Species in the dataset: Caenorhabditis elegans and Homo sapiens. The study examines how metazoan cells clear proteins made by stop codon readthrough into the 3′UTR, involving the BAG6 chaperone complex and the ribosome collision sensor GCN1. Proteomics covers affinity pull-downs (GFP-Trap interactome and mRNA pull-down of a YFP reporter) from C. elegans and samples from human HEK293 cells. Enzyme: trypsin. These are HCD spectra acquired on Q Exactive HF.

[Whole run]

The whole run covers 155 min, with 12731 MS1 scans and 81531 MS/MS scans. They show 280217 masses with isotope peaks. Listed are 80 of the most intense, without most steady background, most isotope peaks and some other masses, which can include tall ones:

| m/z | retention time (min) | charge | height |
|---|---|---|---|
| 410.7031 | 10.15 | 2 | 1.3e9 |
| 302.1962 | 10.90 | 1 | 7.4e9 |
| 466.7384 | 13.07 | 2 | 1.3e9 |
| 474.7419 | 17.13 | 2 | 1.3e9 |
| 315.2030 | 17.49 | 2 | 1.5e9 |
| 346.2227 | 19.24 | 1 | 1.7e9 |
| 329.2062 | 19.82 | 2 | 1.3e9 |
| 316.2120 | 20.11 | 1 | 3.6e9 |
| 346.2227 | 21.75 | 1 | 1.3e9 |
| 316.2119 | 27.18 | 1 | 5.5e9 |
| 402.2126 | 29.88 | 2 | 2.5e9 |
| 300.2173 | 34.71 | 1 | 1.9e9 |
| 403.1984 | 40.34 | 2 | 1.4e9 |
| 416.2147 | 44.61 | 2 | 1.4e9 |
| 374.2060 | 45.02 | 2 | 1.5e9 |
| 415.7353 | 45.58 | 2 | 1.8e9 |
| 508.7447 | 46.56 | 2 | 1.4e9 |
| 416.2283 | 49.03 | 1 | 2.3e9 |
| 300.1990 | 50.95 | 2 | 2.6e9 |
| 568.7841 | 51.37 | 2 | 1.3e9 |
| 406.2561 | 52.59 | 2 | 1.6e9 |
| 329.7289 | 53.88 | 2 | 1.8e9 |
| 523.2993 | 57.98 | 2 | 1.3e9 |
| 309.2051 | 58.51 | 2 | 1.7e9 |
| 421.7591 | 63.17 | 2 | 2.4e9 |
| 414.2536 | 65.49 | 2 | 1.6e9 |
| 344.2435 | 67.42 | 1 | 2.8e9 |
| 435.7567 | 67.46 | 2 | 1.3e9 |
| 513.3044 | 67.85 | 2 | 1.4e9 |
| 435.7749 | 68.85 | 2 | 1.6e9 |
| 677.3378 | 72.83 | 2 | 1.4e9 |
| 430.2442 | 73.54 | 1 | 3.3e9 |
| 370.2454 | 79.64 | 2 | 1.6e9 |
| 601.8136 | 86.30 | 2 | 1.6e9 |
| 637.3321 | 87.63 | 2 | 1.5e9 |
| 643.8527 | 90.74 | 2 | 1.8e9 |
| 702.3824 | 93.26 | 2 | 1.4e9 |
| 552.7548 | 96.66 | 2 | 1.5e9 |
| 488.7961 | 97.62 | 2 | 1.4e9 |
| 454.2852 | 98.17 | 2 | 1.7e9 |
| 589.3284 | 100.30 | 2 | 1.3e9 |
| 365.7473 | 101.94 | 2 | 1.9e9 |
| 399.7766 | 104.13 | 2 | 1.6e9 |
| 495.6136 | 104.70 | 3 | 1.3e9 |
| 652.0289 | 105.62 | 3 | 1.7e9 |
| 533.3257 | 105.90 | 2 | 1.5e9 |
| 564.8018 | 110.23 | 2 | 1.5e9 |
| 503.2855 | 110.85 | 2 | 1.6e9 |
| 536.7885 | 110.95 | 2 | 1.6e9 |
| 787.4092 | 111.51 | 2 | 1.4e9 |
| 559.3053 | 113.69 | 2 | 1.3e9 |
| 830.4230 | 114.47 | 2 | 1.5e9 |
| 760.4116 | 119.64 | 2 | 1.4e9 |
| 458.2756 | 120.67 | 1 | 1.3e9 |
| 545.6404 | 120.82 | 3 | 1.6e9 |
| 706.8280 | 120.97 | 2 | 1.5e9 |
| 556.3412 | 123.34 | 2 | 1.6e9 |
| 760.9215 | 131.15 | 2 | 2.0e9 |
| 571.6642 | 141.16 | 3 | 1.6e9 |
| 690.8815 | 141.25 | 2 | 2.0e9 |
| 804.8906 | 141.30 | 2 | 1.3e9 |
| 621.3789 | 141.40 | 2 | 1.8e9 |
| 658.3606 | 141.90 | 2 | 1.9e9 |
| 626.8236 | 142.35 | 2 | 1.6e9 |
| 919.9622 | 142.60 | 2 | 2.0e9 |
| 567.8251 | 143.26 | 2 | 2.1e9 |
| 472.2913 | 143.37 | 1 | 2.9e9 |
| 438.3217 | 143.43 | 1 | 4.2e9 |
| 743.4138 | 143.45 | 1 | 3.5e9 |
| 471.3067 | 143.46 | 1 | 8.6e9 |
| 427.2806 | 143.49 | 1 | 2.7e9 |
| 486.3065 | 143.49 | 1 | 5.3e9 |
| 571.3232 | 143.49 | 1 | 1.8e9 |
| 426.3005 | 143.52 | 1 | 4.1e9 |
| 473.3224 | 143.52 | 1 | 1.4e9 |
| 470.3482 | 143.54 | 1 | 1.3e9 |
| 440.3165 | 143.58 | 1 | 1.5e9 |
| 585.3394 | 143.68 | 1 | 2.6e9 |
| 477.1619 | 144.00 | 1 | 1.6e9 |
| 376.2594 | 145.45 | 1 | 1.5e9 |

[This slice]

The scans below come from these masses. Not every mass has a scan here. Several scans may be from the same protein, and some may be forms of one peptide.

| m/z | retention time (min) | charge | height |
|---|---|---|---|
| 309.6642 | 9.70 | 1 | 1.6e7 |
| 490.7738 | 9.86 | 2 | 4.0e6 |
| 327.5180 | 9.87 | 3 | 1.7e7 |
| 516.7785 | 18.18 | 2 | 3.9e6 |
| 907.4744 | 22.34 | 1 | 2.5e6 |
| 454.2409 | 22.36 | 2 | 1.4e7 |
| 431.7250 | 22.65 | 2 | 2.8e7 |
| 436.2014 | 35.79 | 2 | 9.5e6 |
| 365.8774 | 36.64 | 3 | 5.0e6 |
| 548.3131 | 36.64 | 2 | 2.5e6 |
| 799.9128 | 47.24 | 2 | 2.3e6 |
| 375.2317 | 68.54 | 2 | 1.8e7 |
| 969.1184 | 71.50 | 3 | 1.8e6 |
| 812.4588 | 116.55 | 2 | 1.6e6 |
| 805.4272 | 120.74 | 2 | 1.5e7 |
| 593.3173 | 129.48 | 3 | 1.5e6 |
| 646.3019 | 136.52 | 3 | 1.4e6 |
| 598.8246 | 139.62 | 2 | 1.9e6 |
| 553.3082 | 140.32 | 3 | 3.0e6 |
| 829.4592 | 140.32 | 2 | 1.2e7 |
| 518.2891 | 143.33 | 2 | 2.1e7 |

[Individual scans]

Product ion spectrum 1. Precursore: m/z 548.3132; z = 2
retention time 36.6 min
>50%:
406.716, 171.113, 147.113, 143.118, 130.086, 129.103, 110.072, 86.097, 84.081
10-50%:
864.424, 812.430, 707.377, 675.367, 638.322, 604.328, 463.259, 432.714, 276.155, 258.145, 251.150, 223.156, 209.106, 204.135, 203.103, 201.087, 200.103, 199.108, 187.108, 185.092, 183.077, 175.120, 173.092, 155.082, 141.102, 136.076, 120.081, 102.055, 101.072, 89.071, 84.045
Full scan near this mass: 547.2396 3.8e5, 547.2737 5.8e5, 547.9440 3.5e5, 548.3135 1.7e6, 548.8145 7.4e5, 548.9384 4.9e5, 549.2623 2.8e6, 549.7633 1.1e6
Peak assignments:
  147.11 y1 +K
  276.16 y2 +E
  604.33 y5 +TNL
  675.37 y6 +A
  812.43 y7 +H
  406.72 y7++
  463.26 y8++ +L
  171.11 b2 +AV
  707.38 b7
  129.10 y1-H2O
  130.09 y1-NH3
  258.15 y2-H2O
  143.12 a2
  155.08 int AT-H2O
  173.09 int AT
  223.16 int LH-CO
  251.15 int LH
  84.05 immonium E-H2O
  84.08 immonium K-NH3
  86.10 immonium L/I
  102.06 immonium E
  110.07 immonium H
First choice: AVLHATNLEK (prob. 99%)

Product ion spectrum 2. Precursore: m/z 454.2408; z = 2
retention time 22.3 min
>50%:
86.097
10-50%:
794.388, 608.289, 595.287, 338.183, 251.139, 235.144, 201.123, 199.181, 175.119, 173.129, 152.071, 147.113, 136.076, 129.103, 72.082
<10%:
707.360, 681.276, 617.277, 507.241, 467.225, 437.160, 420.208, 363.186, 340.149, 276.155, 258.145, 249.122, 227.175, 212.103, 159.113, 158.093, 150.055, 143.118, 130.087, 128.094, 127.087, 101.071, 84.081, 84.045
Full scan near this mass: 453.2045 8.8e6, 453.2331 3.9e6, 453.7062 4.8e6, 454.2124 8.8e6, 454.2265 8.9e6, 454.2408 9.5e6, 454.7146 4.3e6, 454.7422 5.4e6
Peak assignments:
  147.11 y1 +K
  276.16 y2 +E
  363.19 y3 +S
  420.21 y4 +G
  507.24 y5 +S
  608.29 y6 +T
  707.36 y7 +V
  794.39 y8 +S
  201.12 b2 +IS
  129.10 y1-H2O
  130.09 y1-NH3
  258.15 y2-H2O
  173.13 a2
  72.08 immonium V
  84.05 immonium E-H2O
  84.08 immonium K-NH3
  86.10 immonium L/I
First choice: ISVTSGSEK (prob. 99%)

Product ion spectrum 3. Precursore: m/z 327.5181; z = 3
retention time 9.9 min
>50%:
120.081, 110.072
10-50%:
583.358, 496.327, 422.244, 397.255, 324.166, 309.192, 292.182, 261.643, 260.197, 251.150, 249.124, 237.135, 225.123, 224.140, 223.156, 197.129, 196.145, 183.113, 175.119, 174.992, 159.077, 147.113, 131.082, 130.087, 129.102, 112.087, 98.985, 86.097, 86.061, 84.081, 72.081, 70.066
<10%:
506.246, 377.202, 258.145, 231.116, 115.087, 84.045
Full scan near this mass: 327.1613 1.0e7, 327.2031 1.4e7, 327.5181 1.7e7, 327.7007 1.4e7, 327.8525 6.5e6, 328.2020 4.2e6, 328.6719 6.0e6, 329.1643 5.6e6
Peak assignments:
  175.12 y1 +R
  422.24 y7++
  251.15 b2 +HL
  261.64 b4++ +RD
  223.16 a2
  72.08 immonium V
  86.10 immonium L/I
  110.07 immonium H
  112.09 immonium R-NH3
First choice: HLRDVNAR (prob. 98%)

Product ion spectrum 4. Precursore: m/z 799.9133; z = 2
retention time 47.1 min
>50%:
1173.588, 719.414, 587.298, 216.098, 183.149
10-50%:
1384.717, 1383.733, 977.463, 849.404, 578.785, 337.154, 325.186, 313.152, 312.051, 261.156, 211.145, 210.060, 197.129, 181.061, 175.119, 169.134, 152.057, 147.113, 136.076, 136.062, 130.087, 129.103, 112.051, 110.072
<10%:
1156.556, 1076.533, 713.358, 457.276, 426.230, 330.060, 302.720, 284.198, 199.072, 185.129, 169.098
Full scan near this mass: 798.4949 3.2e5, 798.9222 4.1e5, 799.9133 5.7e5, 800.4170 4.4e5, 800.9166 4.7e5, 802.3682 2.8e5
Peak assignments:
  147.11 y1 +K
  261.16 y2 +N
  849.40 y8
  977.46 y9 +Q
  1076.53 y10 +V
  1173.59 y11 +P
  587.30 y11++
  1383.73 y13 +PL
  216.10 b2 +SQ
  313.15 b3 +P
  129.10 y1-H2O
  130.09 y1-NH3
  1156.56 y11-NH3
  578.79 y11-NH3++
  199.07 b2-NH3
  169.13 int PV-CO
  183.15 int PL-CO
  197.13 int PV
  211.15 int PL
  325.19 int PVQ
First choice: SQPLPVQNSSNSVNK (prob. 99%)

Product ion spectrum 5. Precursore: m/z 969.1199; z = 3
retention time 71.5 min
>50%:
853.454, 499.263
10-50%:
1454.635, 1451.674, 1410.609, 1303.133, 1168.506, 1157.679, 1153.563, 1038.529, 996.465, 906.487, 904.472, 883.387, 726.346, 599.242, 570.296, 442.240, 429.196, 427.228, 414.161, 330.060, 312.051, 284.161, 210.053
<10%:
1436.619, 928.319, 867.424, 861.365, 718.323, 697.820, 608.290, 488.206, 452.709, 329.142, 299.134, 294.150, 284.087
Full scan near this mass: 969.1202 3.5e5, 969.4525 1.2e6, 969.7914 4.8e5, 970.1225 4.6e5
Peak assignments:
  442.24 y4
  499.26 y5 +G
  570.30 y6 +A
  853.45 y9 +P(+15.99)GL
  427.23 y9++
  1038.53 y11 +GQ
  1153.56 y12 +D
  1451.67 y15 +P(+15.99)GQ
  726.35 y15++
  883.39 b9
  996.47 b10 +I
  1168.51 b12 +GD
  1454.64 b15 +QGT
  284.09 b3-H2O
  1436.62 b15-H2O
  284.16 int P(+15.99)GL
  299.13 int P(+15.99)GQ
  329.14 int GTP(+15.99)G
  414.16 int P(+15.99)GQD
  599.24 int P(+15.99)GQDGQ
First choice: DGEPGRVGDIGDQGTP(+15.99)GQDGQP(+15.99)GLAGPP(+15.99)GR (prob. 35%)

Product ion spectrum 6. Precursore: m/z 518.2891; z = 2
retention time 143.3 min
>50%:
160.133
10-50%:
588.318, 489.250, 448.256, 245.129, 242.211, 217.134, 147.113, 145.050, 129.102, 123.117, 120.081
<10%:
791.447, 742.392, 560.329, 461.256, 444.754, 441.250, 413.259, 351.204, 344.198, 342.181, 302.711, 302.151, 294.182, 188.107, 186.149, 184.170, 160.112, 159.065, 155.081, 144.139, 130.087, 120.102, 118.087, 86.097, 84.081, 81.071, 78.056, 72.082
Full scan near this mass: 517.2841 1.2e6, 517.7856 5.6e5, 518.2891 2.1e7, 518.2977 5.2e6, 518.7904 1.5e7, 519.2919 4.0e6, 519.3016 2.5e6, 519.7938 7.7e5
Peak assignments:
  147.11 y1 +K
  294.18 y2 +F
  351.20 y3 +G
  448.26 y4 +P
  489.25 b4
  245.13 b4++
  588.32 b5 +V
  742.39 b7 +PG
  129.10 y1-H2O
  130.09 y1-NH3
  461.26 a4
  302.15 int PGF
  72.08 immonium V
  84.08 immonium K-NH3
  86.10 immonium L/I
  120.08 immonium F
First choice: LC(+57.02)SKVPGFK (prob. 98%)

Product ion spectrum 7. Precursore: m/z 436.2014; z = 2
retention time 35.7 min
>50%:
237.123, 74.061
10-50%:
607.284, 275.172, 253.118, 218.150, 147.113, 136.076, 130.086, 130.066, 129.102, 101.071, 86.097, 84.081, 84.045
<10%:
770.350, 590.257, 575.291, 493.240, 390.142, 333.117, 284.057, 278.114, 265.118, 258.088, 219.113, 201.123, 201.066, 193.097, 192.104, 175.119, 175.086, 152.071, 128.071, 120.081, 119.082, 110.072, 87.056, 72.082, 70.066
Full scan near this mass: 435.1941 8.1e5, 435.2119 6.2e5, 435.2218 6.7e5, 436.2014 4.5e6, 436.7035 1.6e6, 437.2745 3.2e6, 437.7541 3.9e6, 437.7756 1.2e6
Peak assignments:
  147.11 y1 +K
  218.15 y2 +A
  275.17 y3 +G
  493.24 y4 +W(+31.99)
  607.28 y5 +N
  770.35 y6 +Y
  265.12 b2 +TY
  129.10 y1-H2O
  130.09 y1-NH3
  201.12 y2-NH3
  590.26 y5-NH3
  74.06 a1
  237.12 a2
  278.11 int YN
  333.12 int NW(+31.99)
  390.14 int NW(+31.99)G
  84.08 immonium K-NH3
  87.06 immonium N
  136.08 immonium Y
First choice: TYNW(+31.99)GAK (prob. 90%)

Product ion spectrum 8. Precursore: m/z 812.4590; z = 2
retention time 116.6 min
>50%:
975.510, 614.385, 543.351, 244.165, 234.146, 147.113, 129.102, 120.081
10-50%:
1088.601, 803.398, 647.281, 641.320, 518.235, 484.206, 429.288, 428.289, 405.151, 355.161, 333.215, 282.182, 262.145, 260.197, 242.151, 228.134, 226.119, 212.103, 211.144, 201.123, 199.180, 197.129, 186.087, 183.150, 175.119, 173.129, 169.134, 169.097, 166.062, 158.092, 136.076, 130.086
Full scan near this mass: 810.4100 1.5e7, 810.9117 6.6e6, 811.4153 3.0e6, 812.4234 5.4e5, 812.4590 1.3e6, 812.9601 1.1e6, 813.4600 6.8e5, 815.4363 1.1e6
Peak assignments:
  147.11 y1 +K
  234.15 y2 +S
  333.22 y3 +V
  543.35 y5 +PL
  614.39 y6 +A
  641.32 b6
  129.10 y1-H2O
  130.09 y1-NH3
  428.29 y4-H2O
  282.18 int IAP
First choice: ADLQNVQQIAPLVSK (prob. 90%)

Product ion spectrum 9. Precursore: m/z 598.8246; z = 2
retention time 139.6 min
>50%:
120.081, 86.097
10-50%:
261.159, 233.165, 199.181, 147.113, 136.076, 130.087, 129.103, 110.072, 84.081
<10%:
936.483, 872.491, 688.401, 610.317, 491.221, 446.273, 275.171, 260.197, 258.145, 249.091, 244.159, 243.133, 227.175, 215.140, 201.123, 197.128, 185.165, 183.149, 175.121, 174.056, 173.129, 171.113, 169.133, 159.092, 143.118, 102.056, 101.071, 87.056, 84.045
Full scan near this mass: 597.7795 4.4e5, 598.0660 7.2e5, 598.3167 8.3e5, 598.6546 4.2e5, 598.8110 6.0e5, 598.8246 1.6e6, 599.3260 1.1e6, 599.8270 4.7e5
Peak assignments:
  147.11 y1 +K
  260.20 y2 +I
  446.27 y3 +W
  688.40 y5 +IE
  936.48 y7 +TM(+15.99)
  261.16 b2 +LF
  129.10 y1-H2O
  130.09 y1-NH3
  872.49 y7-CH4SO
  233.17 a2
  215.14 int IE-CO
  243.13 int IE
  249.09 int TM(+15.99)
  84.05 immonium E-H2O
  84.08 immonium K-NH3
  86.10 immonium L/I
  102.06 immonium E
  120.08 immonium F
  159.09 immonium W
First choice: LFTM(+15.99)IEWIK (prob. 99%)

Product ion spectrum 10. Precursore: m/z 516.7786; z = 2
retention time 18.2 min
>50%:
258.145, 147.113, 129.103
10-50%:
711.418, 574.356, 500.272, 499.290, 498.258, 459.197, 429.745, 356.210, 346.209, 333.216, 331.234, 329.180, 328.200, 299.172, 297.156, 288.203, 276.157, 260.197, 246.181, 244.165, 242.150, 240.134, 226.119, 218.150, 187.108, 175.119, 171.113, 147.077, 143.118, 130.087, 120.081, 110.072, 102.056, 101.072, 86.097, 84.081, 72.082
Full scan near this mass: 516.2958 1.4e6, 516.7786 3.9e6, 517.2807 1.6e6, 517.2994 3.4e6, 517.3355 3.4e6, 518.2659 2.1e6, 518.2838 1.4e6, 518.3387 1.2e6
Peak assignments:
  147.11 y1 +K
  333.22 y2 +K(+58.01)
  574.36 y4 +IQ
  711.42 y5 +H
  356.21 y5++
  429.75 y6++ +F
  459.20 b4
  129.10 y1-H2O
  130.09 y1-NH3
  147.08 a2
  84.08 immonium K-NH3
  86.10 immonium L/I
  101.07 immonium Q
  110.07 immonium H
  120.08 immonium F
First choice: SSFHIQK(+58.01)K (prob. 75%)

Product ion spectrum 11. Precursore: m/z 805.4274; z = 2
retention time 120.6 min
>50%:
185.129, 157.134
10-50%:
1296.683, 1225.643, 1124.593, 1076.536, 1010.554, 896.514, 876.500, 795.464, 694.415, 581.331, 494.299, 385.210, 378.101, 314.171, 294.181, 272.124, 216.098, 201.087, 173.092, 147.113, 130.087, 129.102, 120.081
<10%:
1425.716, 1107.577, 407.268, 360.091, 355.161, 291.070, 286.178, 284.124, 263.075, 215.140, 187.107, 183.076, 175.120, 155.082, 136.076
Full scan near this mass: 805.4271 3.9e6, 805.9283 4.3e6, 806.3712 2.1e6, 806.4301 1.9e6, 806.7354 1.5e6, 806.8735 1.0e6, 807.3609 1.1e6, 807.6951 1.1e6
Peak assignments:
  147.11 y1 +K
  294.18 y2 +F
  407.27 y3 +I
  494.30 y4 +S
  581.33 y5 +S
  694.42 y6 +L
  795.46 y7 +T
  896.51 y8 +T
  1010.55 y9 +N
  1124.59 y10 +N
  1225.64 y11 +T
  1296.68 y12 +A
  1425.72 y13 +E
  185.13 b2 +LA
  314.17 b3 +E
  385.21 b4 +A
  129.10 y1-H2O
  130.09 y1-NH3
  1107.58 y10-NH3
  157.13 a2
  286.18 a3
  155.08 int AT-H2O
  173.09 int AT
  183.08 int AE-H2O
  201.09 int AE
  215.14 int TL
  216.10 int TN
  272.12 int AEA
  120.08 immonium F
First choice: LAEATNNTTLSSIFK (prob. 99%)

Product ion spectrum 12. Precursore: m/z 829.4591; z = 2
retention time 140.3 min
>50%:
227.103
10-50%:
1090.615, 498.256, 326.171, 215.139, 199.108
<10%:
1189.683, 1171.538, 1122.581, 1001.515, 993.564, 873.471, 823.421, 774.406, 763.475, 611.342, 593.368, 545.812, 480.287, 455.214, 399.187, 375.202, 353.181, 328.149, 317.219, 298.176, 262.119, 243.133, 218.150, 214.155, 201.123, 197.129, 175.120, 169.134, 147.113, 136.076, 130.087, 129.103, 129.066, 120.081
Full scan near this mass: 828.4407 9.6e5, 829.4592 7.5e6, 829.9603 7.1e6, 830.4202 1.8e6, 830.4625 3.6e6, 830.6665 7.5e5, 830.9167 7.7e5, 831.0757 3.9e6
Peak assignments:
  147.11 y1 +K
  218.15 y2 +A
  317.22 y3 +V
  480.29 y4 +Y
  593.37 y5 +I
  763.48 y7 +AV
  993.56 y9 +TE
  1090.62 y10 +P
  545.81 y10++
  1189.68 y11 +V
  243.13 b2 +EI
  129.10 y1-H2O
  130.09 y1-NH3
  201.12 y2-NH3
  215.14 a2
  298.18 int VPT
  326.17 int PEV
  328.15 int PTE
  399.19 int PTEA
  498.26 int PTEAV
  611.34 int PTEAVI
  136.08 immonium Y
First choice: EIPEVPTEAVIYVAK (prob. 99%)

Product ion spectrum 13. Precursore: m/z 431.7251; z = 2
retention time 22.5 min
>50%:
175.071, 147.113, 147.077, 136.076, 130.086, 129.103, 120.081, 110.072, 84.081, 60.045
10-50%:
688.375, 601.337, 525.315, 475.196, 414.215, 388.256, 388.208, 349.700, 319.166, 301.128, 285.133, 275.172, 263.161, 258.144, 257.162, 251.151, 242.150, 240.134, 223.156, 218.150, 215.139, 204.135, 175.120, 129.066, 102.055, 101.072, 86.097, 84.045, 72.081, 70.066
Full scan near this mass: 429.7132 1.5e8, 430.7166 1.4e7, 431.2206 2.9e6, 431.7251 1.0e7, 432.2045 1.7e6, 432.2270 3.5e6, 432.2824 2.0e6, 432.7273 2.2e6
Peak assignments: none made
First choice: no reliable match

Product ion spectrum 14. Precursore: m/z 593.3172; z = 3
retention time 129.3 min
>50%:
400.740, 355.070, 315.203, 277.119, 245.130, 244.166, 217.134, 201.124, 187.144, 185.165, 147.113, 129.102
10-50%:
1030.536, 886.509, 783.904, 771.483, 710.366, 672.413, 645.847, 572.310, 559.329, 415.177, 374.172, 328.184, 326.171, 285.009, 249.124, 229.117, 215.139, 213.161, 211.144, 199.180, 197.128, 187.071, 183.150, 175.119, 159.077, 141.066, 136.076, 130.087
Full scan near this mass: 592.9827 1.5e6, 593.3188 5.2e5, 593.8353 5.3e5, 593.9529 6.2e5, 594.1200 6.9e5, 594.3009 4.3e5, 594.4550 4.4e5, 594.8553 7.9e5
Peak assignments:
  147.11 y1 +K
  400.74 y6++
  1030.54 y8 +DD
  572.31 y9++ +I
  645.85 y10++ +F
  710.37 y11++ +E
  783.90 y12++ +F
  211.14 b2 +IP
  129.10 y1-H2O
  130.09 y1-NH3
  183.15 a2
  374.17 int PFE
First choice: IPFEFIDDIRQQQK selected as M+1 (prob. 99%)

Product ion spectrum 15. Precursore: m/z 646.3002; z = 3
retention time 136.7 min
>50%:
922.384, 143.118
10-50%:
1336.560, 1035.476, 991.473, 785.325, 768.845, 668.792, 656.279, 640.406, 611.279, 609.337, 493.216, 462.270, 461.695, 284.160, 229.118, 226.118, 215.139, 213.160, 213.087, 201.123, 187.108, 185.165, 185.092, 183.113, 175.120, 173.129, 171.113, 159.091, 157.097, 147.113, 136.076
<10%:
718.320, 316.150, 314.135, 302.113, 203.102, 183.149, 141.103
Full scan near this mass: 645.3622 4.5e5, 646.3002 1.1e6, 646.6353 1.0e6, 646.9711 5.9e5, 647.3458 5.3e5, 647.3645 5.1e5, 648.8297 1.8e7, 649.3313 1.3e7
Peak assignments:
  175.12 y1 +R
  493.22 y4 +AC(+57.02)S
  656.28 y5 +Y
  785.33 y6 +E
  922.38 y7 +H
  461.70 y7++
  1035.48 y8 +L
  611.28 y9++ +W
  1336.56 y10 +D
  668.79 y10++
  718.32 y11++ +V
  768.85 y12++ +T
  171.11 b2 +GL
  143.12 a2
  173.13 int TV-CO
  183.11 int TV-H2O
  185.09 int TT-H2O
  201.12 int TV
  203.10 int TT
  302.11 int DW
  316.15 int TVD
  136.08 immonium Y
  159.09 immonium W
First choice: GLETTVDWLHEYAC(+57.02)SR (prob. 99%)

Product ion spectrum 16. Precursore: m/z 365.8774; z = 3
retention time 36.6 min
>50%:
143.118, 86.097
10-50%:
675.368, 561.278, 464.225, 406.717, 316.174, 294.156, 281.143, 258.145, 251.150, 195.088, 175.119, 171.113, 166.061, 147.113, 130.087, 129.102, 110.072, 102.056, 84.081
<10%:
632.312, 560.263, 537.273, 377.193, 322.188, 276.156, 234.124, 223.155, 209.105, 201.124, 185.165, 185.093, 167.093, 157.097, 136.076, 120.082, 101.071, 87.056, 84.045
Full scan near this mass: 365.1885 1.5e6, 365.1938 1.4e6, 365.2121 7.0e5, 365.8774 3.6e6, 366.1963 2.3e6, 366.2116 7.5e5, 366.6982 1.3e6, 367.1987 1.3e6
Same neutral mass as scan 1, at another charge and at about the same time. The peaks in common include that scan's b2, y1, y2, y6 and y7++.
Peak assignments:
  147.11 y1 +K
  276.16 y2 +E
  675.37 y6
  406.72 y7++ +H
  171.11 b2 +AV
  129.10 y1-H2O
  130.09 y1-NH3
  258.15 y2-H2O
  294.16 y5-NH3++
  143.12 a2
  209.11 int HA
  223.16 int LH-CO
  251.15 int LH
  322.19 int LHA
  84.05 immonium E-H2O
  84.08 immonium K-NH3
  86.10 immonium L/I
  87.06 immonium N
  102.06 immonium E
  110.07 immonium H
First choice: AVLHATNLEK (prob. 99%)

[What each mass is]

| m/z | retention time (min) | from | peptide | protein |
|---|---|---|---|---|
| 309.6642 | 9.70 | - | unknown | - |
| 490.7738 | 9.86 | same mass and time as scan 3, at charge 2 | HLRDVNAR | rpl-37.1 |
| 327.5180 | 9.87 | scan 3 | HLRDVNAR | rpl-37.1 |
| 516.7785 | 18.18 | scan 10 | SSFHIQK(+58.01)K (uncertain) | rpl-37.1, if the peptide is right |
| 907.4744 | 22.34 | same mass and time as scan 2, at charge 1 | ISVTSGSEK | lars-1 |
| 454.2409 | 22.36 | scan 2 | ISVTSGSEK | lars-1 |
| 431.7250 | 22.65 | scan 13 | unknown | - |
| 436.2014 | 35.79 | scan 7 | TYNW(+31.99)GAK | rpl-37.1 |
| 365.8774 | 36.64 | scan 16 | AVLHATNLEK | srpa-68 |
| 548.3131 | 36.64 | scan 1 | AVLHATNLEK | srpa-68 |
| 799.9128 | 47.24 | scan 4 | SQPLPVQNSSNSVNK | edc-3 |
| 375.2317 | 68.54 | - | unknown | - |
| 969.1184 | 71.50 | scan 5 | DGEPGRVGDIGDQGTP(+15.99)GQDGQP(+15.99)GLAGPP(+15.99)GR (only a guess) | dpy-5, if the peptide is right |
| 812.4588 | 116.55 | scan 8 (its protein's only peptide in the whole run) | ADLQNVQQIAPLVSK | Domain of unknown function WSN domain-containing protein (Q9U2S0) (rests on one peptide) |
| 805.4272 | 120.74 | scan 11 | LAEATNNTTLSSIFK | srpa-68 |
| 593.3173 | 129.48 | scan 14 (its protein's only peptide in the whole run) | IPFEFIDDIRQQQK selected as M+1 | 3-hydroxyacyl-CoA dehydrogenase NAD binding domain-containing protein (Q19660) (rests on one peptide) |
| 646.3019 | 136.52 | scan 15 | GLETTVDWLHEYAC(+57.02)SR | lars-1 |
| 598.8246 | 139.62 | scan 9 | LFTM(+15.99)IEWIK | lars-1 |
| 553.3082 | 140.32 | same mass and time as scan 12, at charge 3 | EIPEVPTEAVIYVAK | lars-1 |
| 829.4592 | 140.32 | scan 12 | EIPEVPTEAVIYVAK | lars-1 |
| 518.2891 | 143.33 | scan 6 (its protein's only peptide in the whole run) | LC(+57.02)SKVPGFK | srh-274 (rests on one peptide) |

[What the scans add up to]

- Scans 1, 11 and 16: 2 peptides of Signal recognition particle subunit SRP68 (srpa-68, Q20822). These scans cover residues 131-140 and 191-205 of its 622 residues.
- Scans 2, 9, 12 and 15: 4 peptides of Leucine--tRNA ligase (lars-1, Q09996). These scans cover residues 561-576, 769-777, 932-946 and 1162-1170 of its 1186 residues.
- Scans 3 and 7: 2 peptides of Ribosomal protein L37 (rpl-37.1, O62388). These scans cover residues 46-52 and 66-73 of its 92 residues. Scan 10 may belong here too.